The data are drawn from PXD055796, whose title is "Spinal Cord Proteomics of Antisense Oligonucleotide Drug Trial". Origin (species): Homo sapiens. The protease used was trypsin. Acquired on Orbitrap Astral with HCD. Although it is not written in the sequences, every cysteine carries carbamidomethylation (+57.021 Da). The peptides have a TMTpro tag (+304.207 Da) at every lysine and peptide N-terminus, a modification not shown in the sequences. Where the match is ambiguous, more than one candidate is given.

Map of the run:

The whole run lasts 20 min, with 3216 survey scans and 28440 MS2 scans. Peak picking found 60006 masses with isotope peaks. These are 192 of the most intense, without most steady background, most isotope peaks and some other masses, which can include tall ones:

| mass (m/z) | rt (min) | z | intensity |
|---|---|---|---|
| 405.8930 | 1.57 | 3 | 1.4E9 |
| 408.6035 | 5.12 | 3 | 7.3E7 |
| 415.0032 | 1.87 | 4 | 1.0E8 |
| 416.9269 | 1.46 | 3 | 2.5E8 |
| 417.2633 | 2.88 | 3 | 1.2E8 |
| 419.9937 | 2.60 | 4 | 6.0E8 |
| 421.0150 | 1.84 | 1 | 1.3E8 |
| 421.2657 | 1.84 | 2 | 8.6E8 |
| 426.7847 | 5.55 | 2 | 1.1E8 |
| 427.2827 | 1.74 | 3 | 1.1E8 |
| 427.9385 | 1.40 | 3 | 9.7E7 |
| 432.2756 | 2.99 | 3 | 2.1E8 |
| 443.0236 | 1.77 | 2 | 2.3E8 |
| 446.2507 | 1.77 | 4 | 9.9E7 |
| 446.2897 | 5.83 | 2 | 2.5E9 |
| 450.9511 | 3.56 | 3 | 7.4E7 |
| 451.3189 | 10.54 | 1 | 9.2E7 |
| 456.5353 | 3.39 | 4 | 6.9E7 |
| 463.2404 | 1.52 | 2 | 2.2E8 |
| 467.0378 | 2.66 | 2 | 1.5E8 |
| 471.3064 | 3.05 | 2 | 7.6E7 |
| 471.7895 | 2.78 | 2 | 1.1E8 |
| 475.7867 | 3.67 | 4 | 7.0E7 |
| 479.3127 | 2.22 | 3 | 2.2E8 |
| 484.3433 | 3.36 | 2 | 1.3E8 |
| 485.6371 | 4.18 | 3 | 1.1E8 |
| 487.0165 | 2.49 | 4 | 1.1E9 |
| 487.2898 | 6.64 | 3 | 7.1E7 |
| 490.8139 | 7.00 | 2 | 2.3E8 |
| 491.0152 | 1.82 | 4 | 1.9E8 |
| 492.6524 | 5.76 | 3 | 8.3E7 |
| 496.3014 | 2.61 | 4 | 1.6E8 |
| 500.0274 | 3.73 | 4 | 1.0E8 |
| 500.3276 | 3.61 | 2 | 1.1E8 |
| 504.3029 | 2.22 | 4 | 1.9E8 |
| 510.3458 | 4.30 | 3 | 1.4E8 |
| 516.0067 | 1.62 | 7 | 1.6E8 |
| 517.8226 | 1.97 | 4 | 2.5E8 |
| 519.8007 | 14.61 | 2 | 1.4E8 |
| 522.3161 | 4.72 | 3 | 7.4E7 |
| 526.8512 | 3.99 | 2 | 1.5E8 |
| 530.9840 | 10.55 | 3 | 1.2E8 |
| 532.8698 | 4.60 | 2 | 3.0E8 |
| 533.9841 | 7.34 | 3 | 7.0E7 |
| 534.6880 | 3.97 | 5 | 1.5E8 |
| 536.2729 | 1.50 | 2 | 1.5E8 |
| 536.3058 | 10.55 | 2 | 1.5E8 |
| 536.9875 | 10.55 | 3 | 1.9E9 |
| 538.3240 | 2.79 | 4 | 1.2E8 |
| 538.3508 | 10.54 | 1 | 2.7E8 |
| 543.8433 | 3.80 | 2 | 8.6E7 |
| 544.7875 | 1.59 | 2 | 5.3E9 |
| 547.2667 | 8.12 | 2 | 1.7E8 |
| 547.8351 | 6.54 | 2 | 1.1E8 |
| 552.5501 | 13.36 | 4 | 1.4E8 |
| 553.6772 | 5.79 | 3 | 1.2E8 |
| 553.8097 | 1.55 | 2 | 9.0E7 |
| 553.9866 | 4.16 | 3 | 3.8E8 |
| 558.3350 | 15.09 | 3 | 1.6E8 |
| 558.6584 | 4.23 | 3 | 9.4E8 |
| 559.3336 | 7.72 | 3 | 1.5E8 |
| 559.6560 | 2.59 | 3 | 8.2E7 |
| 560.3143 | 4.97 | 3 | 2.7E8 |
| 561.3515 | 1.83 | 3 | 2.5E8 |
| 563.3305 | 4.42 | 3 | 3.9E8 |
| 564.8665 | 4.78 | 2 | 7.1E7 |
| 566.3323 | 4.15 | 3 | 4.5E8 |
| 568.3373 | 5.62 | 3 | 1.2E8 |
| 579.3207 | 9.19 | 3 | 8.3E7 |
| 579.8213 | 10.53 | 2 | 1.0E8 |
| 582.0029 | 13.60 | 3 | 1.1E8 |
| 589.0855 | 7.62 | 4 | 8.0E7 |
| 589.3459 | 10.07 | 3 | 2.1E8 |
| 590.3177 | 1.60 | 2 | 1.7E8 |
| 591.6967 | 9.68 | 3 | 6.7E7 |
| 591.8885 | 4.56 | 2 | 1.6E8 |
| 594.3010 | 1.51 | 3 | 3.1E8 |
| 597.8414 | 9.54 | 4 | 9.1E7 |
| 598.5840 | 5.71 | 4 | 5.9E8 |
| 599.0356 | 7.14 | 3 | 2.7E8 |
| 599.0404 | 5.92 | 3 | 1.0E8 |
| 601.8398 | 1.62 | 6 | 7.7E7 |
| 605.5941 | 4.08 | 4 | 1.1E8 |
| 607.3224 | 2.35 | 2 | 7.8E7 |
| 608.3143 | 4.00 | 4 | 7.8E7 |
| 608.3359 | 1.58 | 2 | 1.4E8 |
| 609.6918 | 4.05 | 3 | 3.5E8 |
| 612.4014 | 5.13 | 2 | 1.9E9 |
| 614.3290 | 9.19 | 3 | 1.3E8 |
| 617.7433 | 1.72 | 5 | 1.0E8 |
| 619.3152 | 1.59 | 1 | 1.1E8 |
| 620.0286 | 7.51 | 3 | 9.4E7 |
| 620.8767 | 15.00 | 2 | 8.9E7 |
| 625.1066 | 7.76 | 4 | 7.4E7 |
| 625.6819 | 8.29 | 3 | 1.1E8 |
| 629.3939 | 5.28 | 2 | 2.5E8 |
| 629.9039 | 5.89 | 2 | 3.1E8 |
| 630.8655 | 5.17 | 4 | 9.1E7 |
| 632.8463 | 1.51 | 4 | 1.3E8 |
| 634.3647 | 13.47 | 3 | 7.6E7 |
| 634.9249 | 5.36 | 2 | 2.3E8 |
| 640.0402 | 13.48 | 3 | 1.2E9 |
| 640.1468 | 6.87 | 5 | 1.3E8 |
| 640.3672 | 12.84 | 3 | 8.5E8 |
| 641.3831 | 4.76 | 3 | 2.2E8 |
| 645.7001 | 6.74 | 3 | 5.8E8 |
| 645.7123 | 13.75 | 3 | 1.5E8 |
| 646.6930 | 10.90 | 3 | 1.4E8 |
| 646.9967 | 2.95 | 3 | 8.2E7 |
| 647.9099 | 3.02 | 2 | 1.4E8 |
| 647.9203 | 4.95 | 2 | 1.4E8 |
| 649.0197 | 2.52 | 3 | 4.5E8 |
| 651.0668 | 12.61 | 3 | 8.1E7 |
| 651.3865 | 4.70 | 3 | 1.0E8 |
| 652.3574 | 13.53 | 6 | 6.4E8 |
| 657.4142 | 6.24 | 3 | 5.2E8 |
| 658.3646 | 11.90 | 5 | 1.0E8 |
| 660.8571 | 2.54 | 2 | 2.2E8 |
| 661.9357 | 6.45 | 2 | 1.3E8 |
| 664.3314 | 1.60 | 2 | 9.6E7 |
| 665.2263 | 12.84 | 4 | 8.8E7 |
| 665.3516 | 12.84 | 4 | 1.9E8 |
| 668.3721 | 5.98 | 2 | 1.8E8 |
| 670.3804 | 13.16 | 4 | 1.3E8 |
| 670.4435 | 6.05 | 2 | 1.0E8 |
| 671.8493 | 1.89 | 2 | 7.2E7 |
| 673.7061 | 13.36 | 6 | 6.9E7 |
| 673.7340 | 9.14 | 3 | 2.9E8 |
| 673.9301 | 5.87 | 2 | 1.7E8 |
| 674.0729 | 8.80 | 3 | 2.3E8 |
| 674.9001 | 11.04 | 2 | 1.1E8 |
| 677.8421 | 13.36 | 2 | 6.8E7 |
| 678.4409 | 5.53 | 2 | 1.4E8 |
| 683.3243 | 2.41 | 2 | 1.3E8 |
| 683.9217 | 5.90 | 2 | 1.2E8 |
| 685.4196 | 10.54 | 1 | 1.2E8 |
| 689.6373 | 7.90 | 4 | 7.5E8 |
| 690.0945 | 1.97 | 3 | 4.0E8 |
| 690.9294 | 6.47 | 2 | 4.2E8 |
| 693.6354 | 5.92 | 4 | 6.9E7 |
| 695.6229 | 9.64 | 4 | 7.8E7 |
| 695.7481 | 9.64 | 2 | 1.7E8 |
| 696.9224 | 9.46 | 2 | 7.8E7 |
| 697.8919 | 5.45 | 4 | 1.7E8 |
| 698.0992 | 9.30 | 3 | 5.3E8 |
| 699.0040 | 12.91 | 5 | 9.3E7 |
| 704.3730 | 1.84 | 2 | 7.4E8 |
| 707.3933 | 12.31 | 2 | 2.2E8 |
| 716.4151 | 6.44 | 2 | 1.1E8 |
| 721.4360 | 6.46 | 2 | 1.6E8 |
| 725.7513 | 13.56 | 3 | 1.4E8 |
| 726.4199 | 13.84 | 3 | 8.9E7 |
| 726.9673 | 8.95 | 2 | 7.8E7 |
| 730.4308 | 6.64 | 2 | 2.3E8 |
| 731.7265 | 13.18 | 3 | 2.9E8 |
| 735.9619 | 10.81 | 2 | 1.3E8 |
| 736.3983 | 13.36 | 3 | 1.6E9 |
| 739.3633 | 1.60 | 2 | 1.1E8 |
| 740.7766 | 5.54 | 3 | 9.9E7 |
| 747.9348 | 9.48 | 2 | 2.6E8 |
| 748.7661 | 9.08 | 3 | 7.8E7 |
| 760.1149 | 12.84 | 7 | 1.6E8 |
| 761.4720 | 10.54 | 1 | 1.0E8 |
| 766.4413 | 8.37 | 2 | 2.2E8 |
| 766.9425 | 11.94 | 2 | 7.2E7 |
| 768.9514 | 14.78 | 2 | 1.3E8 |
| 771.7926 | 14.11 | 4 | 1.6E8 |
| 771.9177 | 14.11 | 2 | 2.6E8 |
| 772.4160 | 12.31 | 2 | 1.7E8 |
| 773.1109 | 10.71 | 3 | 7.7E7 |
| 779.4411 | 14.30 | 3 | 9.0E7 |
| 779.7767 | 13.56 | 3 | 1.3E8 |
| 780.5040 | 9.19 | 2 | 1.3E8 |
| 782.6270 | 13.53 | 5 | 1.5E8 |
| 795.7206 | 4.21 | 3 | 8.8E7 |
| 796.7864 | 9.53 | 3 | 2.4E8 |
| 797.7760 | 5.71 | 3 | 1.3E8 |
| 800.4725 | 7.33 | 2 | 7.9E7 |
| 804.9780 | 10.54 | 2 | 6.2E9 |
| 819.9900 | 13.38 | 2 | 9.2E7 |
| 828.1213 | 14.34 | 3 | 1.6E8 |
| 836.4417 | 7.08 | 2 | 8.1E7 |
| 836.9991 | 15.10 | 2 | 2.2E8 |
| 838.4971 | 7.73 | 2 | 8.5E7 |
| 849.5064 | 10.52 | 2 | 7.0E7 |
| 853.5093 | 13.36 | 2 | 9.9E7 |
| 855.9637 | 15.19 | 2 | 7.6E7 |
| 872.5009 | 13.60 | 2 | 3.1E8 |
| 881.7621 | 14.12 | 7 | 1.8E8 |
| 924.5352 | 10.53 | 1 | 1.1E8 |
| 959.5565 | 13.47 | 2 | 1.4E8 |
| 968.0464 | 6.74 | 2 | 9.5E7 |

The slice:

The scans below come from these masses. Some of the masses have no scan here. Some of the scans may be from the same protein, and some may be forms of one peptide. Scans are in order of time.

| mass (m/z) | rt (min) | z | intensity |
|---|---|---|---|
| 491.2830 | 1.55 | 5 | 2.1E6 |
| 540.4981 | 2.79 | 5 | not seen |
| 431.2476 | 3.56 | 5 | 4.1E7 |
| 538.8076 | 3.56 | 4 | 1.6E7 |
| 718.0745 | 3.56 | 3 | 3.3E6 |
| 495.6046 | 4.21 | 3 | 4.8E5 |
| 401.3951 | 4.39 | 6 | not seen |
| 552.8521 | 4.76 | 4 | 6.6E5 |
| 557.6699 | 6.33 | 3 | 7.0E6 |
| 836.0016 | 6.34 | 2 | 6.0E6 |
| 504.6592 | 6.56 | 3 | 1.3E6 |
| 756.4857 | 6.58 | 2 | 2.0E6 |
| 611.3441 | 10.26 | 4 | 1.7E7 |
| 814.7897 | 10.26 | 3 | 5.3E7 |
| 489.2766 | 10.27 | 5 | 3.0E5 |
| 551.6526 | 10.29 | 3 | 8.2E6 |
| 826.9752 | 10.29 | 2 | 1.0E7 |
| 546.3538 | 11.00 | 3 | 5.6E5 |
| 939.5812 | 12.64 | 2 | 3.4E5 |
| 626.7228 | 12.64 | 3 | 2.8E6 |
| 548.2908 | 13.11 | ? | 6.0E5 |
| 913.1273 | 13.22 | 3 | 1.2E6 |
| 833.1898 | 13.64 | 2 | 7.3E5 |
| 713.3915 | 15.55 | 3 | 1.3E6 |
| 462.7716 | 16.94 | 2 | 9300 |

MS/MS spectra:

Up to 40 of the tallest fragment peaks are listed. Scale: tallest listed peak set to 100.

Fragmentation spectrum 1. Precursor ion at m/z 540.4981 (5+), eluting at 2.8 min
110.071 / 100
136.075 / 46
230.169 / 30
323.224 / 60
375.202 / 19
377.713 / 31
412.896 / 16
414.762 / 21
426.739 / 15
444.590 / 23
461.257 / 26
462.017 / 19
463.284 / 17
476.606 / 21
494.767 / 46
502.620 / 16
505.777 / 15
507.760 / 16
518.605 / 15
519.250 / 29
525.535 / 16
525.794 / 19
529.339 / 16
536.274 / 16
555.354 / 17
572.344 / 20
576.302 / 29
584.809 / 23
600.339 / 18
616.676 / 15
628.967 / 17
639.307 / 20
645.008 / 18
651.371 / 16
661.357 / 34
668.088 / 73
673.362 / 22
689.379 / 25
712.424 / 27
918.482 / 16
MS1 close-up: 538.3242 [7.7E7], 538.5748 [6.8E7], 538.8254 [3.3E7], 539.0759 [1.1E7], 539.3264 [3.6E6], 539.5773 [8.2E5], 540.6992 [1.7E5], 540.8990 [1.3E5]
Interpreted peaks: {"y4": 536.274, "y8++": 507.760, "y11++": 661.357, "y15+++": 616.676, "b2": 463.284, "b3": 600.339, "b5++": 377.713, "b7++": 494.767, "b8++": 576.302, "b10++": 689.379, "y4-NH3": 519.250, "a3": 572.344, "internal PPIHEV": 673.362, "imm(H)": 110.071, "imm(Y)": 136.075}
Peptide: ASHPGPHYLLPPIHEVIHSHR, 75%
From: Hyaluronan and proteoglycan link protein 2 (HAPLN2, Q9GZV7), if the peptide is right

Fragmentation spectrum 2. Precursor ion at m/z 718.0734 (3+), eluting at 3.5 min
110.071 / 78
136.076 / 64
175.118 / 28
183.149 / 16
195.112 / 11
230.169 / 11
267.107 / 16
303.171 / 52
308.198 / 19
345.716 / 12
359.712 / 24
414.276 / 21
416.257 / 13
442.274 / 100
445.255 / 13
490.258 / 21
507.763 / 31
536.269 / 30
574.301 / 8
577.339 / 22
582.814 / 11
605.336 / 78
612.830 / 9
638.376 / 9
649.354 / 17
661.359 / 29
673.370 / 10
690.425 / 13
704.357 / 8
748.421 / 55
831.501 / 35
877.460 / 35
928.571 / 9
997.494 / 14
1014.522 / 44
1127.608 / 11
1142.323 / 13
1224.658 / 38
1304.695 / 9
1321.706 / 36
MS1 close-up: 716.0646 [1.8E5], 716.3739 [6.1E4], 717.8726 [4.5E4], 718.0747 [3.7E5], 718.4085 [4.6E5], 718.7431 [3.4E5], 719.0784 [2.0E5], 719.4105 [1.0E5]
Interpreted peaks: {"y1": 175.118, "y4": 536.269, "y5": 649.354, "y6": 748.421, "y7": 877.460, "y8": 1014.522, "y8++": 507.763, "y9": 1127.608, "y10": 1224.658, "y10++": 612.830, "y11": 1321.706, "y11++": 661.359, "b1": 442.274, "b2": 605.336, "b2++": 303.171, "b3++": 359.712, "b4": 831.501, "b4++": 416.257, "b5": 928.571, "b8++": 638.376, "y8-NH3": 997.494, "y11-NH3": 1304.695, "a1": 414.276, "a2": 577.339, "a3": 690.425, "internal PP": 195.112, "internal HE": 267.107, "internal LPP": 308.198, "internal PPIH": 445.255, "internal PPIHE": 574.301, "internal PPIHEV": 673.370, "imm(H)": 110.071, "imm(Y)": 136.076}
Peptide: HYLLPPIHEVIHSHR, 99%
From: Hyaluronan and proteoglycan link protein 2 (HAPLN2, Q9GZV7)

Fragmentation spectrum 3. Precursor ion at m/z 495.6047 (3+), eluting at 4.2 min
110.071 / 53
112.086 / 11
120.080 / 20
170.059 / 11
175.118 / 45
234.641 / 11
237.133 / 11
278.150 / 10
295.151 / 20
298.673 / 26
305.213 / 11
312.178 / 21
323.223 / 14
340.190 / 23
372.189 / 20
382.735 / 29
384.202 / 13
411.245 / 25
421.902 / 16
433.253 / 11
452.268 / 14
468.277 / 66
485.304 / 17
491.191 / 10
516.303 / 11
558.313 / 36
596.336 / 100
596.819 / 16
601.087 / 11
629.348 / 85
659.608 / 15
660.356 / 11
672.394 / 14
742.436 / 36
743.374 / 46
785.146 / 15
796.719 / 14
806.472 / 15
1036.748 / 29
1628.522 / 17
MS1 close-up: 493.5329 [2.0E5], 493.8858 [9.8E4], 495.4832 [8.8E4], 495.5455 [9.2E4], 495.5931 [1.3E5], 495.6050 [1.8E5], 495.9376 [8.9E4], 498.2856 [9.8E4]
Interpreted peaks: {"y1": 175.118, "y2": 312.178, "y3": 411.245, "y4": 558.313, "y5": 629.348, "y6": 742.436, "b1": 468.277, "b2": 596.336, "b3": 743.374, "y2-NH3": 295.151, "internal VH": 237.133, "internal FVH": 384.202, "imm(H)": 110.071, "imm(R-NH3)": 112.086, "imm(F)": 120.080, "intact tag": 305.213}
Peptide: YQM(ox)LAFVHR, 99%
From: ARF GTPase-activating protein GIT2 (GIT2, Q14161)

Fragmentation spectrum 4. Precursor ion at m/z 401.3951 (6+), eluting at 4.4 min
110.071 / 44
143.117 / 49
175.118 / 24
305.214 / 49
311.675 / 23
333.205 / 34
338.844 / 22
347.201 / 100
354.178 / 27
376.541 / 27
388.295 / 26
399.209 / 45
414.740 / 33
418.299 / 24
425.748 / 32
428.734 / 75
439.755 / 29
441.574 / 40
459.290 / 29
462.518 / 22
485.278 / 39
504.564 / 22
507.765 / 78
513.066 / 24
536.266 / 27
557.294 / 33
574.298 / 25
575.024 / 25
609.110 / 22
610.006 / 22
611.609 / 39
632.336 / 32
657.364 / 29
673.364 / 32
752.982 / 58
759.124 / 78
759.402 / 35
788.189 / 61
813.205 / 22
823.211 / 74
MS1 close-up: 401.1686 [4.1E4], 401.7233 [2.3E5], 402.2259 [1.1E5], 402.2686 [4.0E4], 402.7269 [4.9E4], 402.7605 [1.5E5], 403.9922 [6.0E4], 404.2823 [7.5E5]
Compared with scan 2, the neutral mass is about 251.13 Da heavier. Recurring here: scan 2's y1, y4 and y8++. Moved by the same mass, divided by the ion's charge: scan 2's b2++ to 428.734 (b5++ here), b3++ to 485.278 (b6++ here).
Interpreted peaks: {"y1": 175.118, "y3": 399.209, "y4": 536.266, "y8++": 507.765, "y8+++": 338.844, "y9+++": 376.541, "b2": 459.290, "b4++": 347.201, "b5++": 428.734, "b6++": 485.278, "y5-NH3": 632.336, "internal PPIHE": 574.298, "internal PPIHEV": 673.364, "imm(H)": 110.071, "intact tag": 305.214}
Peptide: PGPHYLLPPIHEVIHSHR, 99%
From: Hyaluronan and proteoglycan link protein 2 (HAPLN2, Q9GZV7)

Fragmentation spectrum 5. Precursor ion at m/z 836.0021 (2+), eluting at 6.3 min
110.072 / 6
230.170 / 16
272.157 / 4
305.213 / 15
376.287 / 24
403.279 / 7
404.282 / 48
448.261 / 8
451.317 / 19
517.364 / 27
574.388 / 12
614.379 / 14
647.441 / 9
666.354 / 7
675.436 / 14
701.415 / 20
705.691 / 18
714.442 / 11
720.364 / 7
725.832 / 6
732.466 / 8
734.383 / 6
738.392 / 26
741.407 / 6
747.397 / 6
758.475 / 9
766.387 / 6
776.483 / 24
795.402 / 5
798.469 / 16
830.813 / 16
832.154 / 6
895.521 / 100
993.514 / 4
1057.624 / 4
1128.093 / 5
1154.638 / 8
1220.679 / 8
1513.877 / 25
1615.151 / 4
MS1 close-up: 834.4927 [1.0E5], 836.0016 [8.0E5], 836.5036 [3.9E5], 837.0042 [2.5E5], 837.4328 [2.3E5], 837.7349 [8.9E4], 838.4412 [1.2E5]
Interpreted peaks: {"y1": 451.317, "y2": 614.379, "y3": 701.415, "y4": 798.469, "y5": 895.521, "y5++": 448.261, "y8": 1154.638, "b1": 404.282, "b2": 517.364, "b3": 574.388, "b4": 675.436, "b5": 776.483, "b8": 1057.624, "b9": 1220.679, "b5-H2O": 758.475, "a1": 376.287, "a4": 647.441, "intact tag": 305.213}
Peptide: VLGTTPPSYK, 99%
From: Hyaluronan and proteoglycan link protein 2 (HAPLN2, Q9GZV7)

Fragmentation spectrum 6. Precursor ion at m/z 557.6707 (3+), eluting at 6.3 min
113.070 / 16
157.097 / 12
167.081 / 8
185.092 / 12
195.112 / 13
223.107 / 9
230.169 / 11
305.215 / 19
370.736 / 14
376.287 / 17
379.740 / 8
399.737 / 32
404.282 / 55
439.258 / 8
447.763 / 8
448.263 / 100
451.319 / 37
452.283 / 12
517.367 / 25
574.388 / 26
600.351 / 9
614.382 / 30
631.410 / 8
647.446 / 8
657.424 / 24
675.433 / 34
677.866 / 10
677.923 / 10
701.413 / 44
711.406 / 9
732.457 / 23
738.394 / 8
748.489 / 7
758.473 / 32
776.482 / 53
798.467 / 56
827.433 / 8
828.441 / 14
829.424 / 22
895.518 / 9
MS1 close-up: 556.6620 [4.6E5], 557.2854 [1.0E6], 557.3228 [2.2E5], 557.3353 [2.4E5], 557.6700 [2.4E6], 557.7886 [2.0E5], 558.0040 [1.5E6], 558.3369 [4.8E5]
Same neutral mass as scan 5, in a different charge state and at about the same time. Recurring here: scan 5's b4, b5, y1, y2, y3, y4, y5 and y5++.
Interpreted peaks: {"y1": 451.319, "y2": 614.382, "y3": 701.413, "y4": 798.467, "y4++": 399.737, "y5": 895.518, "y5++": 448.263, "b1": 404.282, "b2": 517.367, "b3": 574.388, "b4": 675.433, "b5": 776.482, "y5-H2O++": 439.258, "b4-H2O": 657.424, "b5-H2O": 758.473, "a1": 376.287, "a5": 748.489, "internal PS-CO": 157.097, "internal PS-H2O": 167.081, "internal PS": 185.092, "internal PP": 195.112, "intact tag": 305.215}
Peptide: VLGTTPPSYK, 99%
From: Hyaluronan and proteoglycan link protein 2 (HAPLN2, Q9GZV7)

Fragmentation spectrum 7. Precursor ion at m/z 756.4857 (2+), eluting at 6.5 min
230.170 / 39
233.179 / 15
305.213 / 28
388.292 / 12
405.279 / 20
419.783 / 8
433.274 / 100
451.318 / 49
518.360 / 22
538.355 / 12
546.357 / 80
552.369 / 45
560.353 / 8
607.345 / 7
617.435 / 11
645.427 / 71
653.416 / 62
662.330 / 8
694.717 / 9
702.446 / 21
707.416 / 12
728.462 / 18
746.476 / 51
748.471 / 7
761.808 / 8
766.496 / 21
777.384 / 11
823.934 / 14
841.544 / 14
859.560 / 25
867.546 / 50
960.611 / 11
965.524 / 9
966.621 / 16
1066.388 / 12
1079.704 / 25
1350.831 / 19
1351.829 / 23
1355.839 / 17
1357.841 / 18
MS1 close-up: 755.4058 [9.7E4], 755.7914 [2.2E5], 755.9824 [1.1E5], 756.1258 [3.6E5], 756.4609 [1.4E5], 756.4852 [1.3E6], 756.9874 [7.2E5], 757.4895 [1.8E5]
Interpreted peaks: {"y1": 451.318, "y2": 552.369, "y3": 653.416, "y4": 766.496, "y5": 867.546, "y6": 966.621, "y7": 1079.704, "b1": 433.274, "b2": 546.357, "b3": 645.427, "b4": 746.476, "b5": 859.560, "b6": 960.611, "b4-H2O": 728.462, "b5-H2O": 841.544, "a1": 405.279, "a2": 518.360, "a3": 617.435, "intact tag": 305.213}
Peptide: QLVTITTK, 99%
From: ARF GTPase-activating protein GIT2 (GIT2, Q14161)

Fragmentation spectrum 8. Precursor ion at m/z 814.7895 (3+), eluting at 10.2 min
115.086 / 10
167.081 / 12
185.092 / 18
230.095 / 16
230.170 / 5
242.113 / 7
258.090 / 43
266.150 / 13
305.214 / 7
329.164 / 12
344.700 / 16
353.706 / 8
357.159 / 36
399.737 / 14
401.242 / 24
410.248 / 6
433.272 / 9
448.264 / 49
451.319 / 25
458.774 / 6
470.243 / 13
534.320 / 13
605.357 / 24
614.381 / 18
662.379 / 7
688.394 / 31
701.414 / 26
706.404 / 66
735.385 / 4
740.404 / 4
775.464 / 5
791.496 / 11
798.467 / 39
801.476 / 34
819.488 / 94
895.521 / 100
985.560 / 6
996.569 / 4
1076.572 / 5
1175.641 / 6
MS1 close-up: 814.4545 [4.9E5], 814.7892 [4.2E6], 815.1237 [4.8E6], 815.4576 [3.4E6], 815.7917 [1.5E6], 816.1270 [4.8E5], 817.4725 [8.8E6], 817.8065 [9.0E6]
Relative to scan 6, the neutral mass is about 771.36 Da heavier. Shared peaks include that scan's y1, y2, y3, y4, y4++, y5 and y5++. Shifted by that mass: scan 6's b1 to 1175.641 (b9 here).
Interpreted peaks: {"y1": 451.319, "y2": 614.381, "y3": 701.414, "y4": 798.467, "y4++": 399.737, "y5": 895.521, "y5++": 448.264, "y6": 996.569, "b2": 433.272, "b3": 534.320, "b4": 605.357, "b5": 706.404, "b6": 819.488, "b8": 1076.572, "b9": 1175.641, "b5-H2O": 688.394, "b6-H2O": 801.476, "a6": 791.496, "internal PS-H2O": 167.081, "internal PS": 185.092, "internal PC-CO": 230.095, "internal PC": 258.090, "internal PCV": 357.159, "internal LPCV": 470.243, "intact tag": 305.214}
Peptide: GATATLPCVLGTTPPSYK, 99%
From: Hyaluronan and proteoglycan link protein 2 (HAPLN2, Q9GZV7)

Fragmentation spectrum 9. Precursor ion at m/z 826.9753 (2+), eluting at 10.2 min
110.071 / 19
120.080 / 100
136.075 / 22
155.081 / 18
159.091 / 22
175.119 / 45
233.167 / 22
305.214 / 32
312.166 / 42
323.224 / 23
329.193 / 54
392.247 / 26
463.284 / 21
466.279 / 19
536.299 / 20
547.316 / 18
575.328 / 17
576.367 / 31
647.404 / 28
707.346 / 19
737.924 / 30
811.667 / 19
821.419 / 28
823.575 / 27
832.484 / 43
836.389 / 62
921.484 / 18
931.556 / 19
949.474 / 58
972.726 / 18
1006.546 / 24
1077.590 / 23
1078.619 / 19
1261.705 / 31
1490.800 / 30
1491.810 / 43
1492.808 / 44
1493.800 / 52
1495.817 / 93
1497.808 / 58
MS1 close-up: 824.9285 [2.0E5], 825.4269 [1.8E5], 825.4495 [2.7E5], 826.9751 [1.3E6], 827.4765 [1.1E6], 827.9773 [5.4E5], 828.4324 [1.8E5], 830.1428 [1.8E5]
Interpreted peaks: {"y1": 175.119, "y3": 329.193, "y5": 575.328, "y9": 1006.546, "y10": 1077.590, "y12": 1261.705, "b1": 392.247, "b2": 463.284, "b3": 576.367, "b4": 647.404, "b6": 832.484, "b7": 931.556, "b8": 1078.619, "y3-NH3": 312.166, "imm(F)": 120.080, "intact tag": 305.214}
Peptide: SALAGQVFFVPGR, 99%
From: Hyaluronan and proteoglycan link protein 2 (HAPLN2, Q9GZV7)

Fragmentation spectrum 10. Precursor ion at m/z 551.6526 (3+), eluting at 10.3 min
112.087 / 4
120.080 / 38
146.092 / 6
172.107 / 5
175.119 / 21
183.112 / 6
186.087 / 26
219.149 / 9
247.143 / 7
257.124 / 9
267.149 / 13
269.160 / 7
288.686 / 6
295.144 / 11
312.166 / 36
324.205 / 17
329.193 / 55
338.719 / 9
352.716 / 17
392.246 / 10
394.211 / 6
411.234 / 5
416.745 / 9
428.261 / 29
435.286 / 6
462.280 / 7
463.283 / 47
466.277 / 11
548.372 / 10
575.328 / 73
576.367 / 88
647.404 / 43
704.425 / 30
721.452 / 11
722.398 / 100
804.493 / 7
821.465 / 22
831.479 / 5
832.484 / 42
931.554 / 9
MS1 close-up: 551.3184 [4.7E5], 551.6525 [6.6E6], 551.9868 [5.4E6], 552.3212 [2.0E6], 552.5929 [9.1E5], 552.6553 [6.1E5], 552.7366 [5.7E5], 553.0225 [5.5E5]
Same neutral mass as scan 9, in a different charge state and at about the same time. Recurring here: that scan's b2, b3, b4, b6, b7, y1, y3 and y5.
Interpreted peaks: {"y1": 175.119, "y3": 329.193, "y4": 428.261, "y5": 575.328, "y6": 722.398, "y7": 821.465, "y7++": 411.234, "b1": 392.246, "b2": 463.283, "b3": 576.367, "b4": 647.404, "b5": 704.425, "b6": 832.484, "b7": 931.554, "y3-NH3": 312.166, "a2": 435.286, "a3": 548.372, "a6": 804.493, "internal GQ": 186.087, "internal VF-CO": 219.149, "internal VF": 247.143, "internal AGQ": 257.124, "internal FF-CO": 267.149, "internal FF": 295.144, "internal VFF": 394.211, "imm(R-NH3)": 112.087, "imm(F)": 120.080}
Peptide: SALAGQVFFVPGR, 99%
From: Hyaluronan and proteoglycan link protein 2 (HAPLN2, Q9GZV7)

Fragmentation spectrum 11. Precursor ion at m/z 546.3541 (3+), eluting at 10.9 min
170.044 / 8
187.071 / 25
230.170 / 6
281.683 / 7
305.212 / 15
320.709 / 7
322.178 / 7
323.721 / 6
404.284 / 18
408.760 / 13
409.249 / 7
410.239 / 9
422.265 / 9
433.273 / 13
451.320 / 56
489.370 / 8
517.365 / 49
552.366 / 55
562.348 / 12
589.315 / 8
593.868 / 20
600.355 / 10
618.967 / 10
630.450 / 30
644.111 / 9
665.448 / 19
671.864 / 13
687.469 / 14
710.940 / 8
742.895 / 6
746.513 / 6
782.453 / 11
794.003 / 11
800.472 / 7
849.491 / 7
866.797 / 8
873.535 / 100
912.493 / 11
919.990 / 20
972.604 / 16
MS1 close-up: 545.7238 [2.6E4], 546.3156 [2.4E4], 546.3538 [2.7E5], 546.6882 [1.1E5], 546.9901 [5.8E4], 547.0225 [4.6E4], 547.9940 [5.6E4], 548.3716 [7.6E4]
Interpreted peaks: {"y1": 451.320, "y2": 552.366, "y3": 665.448, "b1": 404.284, "b2": 517.365, "b3": 630.450, "b4": 687.469, "b6": 873.535, "b7": 972.604, "y4-H2O": 746.513, "a2": 489.370, "internal GE": 187.071, "intact tag": 305.212}
Peptide: VLLGEGVLTK, 80%; else VLIGEGVLTK, 15%
These differ only by I and L, which have the same mass.
From: Pleckstrin homology domain-containing family F member 1 (PLEKHF1, Q96S99) (or a close relative)

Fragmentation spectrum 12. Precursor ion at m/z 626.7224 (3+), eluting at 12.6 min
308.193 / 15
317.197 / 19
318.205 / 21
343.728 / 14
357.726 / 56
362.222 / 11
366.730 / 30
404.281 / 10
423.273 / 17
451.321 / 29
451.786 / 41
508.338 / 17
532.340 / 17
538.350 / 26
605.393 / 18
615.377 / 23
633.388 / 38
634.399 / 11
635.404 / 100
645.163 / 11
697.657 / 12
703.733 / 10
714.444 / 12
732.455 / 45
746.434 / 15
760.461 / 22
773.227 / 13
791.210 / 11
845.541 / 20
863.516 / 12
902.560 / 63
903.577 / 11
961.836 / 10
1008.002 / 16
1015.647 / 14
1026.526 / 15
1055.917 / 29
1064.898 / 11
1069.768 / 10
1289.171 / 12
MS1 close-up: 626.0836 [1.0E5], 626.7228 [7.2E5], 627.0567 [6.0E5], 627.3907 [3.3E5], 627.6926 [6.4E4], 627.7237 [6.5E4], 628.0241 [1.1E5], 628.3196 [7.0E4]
Interpreted peaks: {"y1": 451.321, "y2": 538.350, "y3": 635.404, "y3++": 318.205, "y5": 863.516, "b1": 404.281, "b2": 532.340, "b3": 633.388, "b4": 732.455, "b5": 845.541, "b6": 902.560, "b7": 1015.647, "y4-H2O": 746.434, "b3-H2O": 615.377, "b4-H2O": 714.444, "a3": 605.393}
Peptide: VQTVLGLVEPSK, 99%
From: N-acetyltaurine hydrolase (PTER, Q96BW5)

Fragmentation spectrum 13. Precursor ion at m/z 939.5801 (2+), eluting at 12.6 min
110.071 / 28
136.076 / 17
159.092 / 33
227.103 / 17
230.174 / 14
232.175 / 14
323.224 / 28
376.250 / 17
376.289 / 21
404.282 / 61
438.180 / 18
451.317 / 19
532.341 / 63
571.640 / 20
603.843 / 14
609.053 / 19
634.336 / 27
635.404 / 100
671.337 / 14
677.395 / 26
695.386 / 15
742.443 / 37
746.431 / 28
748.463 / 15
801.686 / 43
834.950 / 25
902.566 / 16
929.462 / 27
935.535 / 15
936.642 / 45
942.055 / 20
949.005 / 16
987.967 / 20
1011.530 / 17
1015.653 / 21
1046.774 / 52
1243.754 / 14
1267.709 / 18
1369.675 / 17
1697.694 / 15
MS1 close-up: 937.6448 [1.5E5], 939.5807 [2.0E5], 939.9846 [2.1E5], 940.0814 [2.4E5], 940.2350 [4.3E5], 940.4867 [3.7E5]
Same neutral mass as scan 12, at another charge and at about the same time. Recurring here: scan 12's b1, b2, b6, b7, y1 and y3.
Interpreted peaks: {"y1": 451.317, "y3": 635.404, "b1": 404.282, "b2": 532.341, "b6": 902.566, "b7": 1015.653, "b9": 1243.754, "y4-H2O": 746.431, "a1": 376.289}
Peptide: VQTVLGLVEPSK, 99%
From: N-acetyltaurine hydrolase (PTER, Q96BW5)

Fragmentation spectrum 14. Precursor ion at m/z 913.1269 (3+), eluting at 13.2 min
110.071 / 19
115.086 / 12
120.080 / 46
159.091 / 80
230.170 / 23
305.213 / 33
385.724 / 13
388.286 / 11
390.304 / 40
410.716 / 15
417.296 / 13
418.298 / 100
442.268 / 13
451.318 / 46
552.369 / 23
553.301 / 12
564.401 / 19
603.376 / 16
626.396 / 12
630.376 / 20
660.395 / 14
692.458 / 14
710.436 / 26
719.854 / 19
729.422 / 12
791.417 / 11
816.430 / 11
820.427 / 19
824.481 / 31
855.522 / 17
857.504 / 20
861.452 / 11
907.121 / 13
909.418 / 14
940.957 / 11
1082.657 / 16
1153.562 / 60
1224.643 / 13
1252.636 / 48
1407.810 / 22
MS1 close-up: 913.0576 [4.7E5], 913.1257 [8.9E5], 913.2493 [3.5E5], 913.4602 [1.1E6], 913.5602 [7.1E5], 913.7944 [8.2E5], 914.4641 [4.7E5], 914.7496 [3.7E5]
Interpreted peaks: {"y1": 451.318, "y2": 552.369, "y4": 710.436, "y5": 824.481, "b1": 418.298, "b3": 603.376, "b4": 660.395, "b5": 820.427, "b8": 1153.562, "b9": 1252.636, "a1": 390.304, "precursor-H2O+++": 907.121, "imm(F)": 120.080, "imm(W)": 159.091, "intact tag": 305.213}
Peptide: LGQGCFGEVWMGTWNGTTK, 99%
From: Tyrosine-protein kinase Yes (YES1, P07947)

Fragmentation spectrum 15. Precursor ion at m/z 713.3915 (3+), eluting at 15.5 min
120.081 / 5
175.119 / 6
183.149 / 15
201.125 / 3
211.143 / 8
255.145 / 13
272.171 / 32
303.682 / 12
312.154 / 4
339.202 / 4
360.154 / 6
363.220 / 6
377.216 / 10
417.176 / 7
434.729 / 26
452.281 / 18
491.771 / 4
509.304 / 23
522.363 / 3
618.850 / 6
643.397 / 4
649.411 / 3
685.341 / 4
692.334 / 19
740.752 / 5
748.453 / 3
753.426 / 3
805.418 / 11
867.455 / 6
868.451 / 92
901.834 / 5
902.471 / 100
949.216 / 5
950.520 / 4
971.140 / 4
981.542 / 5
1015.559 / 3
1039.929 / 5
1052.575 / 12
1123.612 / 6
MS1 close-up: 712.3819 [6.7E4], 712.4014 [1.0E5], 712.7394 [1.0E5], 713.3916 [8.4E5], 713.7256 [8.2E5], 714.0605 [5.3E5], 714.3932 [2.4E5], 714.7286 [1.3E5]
Interpreted peaks: {"y1": 175.119, "y2": 272.171, "y6": 692.334, "y7": 805.418, "y8": 902.471, "y9": 1015.559, "b1": 452.281, "b2": 509.304, "b4": 753.426, "b5": 868.451, "b6": 981.542, "b7": 1052.575, "b8": 1123.612, "y2-NH3": 255.145, "internal IP-CO": 183.149, "internal IP": 211.143, "internal PIGA": 339.202, "internal PFD": 360.154, "internal GPFD": 417.176, "imm(F)": 120.081}
Peptide: FGPFDLAAIPIGAYEPR, 99%
From: N-acyl-phosphatidylethanolamine-hydrolyzing phospholipase D (NAPEPLD, Q6IQ20)

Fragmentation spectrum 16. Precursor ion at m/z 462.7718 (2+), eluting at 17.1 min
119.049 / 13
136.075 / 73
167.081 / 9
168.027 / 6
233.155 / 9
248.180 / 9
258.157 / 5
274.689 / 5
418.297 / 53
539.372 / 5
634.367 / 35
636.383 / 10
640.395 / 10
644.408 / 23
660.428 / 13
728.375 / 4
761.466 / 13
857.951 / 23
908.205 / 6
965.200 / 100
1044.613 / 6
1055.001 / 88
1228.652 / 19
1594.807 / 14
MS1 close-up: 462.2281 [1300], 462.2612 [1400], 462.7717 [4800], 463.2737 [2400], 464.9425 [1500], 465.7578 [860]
Interpreted peaks: no ion series assigned
Peptide: none found

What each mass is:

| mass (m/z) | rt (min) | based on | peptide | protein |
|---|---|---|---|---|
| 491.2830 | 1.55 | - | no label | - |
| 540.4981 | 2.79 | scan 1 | ASHPGPHYLLPPIHEVIHSHR (uncertain) | HAPLN2, if the peptide is right |
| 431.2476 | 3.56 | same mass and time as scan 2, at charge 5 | HYLLPPIHEVIHSHR | HAPLN2 |
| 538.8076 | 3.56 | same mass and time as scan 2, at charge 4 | HYLLPPIHEVIHSHR | HAPLN2 |
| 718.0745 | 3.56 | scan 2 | HYLLPPIHEVIHSHR | HAPLN2 |
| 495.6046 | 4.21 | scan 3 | YQM(ox)LAFVHR | GIT2 |
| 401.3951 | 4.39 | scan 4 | PGPHYLLPPIHEVIHSHR | HAPLN2 |
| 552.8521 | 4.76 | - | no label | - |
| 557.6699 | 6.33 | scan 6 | VLGTTPPSYK | HAPLN2 |
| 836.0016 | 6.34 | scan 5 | VLGTTPPSYK | HAPLN2 |
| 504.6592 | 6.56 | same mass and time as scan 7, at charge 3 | QLVTITTK | GIT2 |
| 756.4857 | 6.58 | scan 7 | QLVTITTK | GIT2 |
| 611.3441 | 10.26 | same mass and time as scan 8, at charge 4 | GATATLPCVLGTTPPSYK | HAPLN2 |
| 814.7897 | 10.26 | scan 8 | GATATLPCVLGTTPPSYK | HAPLN2 |
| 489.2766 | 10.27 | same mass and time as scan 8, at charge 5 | GATATLPCVLGTTPPSYK | HAPLN2 |
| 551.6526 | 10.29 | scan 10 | SALAGQVFFVPGR | HAPLN2 |
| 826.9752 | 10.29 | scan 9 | SALAGQVFFVPGR | HAPLN2 |
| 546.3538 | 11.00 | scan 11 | VLLGEGVLTK (I or L uncertain) | PLEKHF1 (or a close relative) |
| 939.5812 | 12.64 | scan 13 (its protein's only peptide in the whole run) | VQTVLGLVEPSK | PTER (rests on one peptide) |
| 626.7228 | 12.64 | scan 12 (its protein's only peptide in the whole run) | VQTVLGLVEPSK | PTER (rests on one peptide) |
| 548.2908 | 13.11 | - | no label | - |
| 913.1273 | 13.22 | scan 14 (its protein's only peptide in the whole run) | LGQGCFGEVWMGTWNGTTK | YES1 (rests on one peptide) |
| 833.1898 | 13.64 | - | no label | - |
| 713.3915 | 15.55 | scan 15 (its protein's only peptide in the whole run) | FGPFDLAAIPIGAYEPR | NAPEPLD (rests on one peptide) |
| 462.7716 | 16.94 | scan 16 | no label | - |

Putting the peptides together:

- Scans 2, 4, 5, 6, 8, 9 and 10: 5 peptides of Hyaluronan and proteoglycan link protein 2 (HAPLN2, Q9GZV7). These scans cover residues 32-67 and 243-255 of its 340 residues. Scan 1 may belong here too.
- Scans 3 and 7: 2 peptides of ARF GTPase-activating protein GIT2 (GIT2, Q14161). These scans cover residues 111-119 and 748-755 of its 759 residues.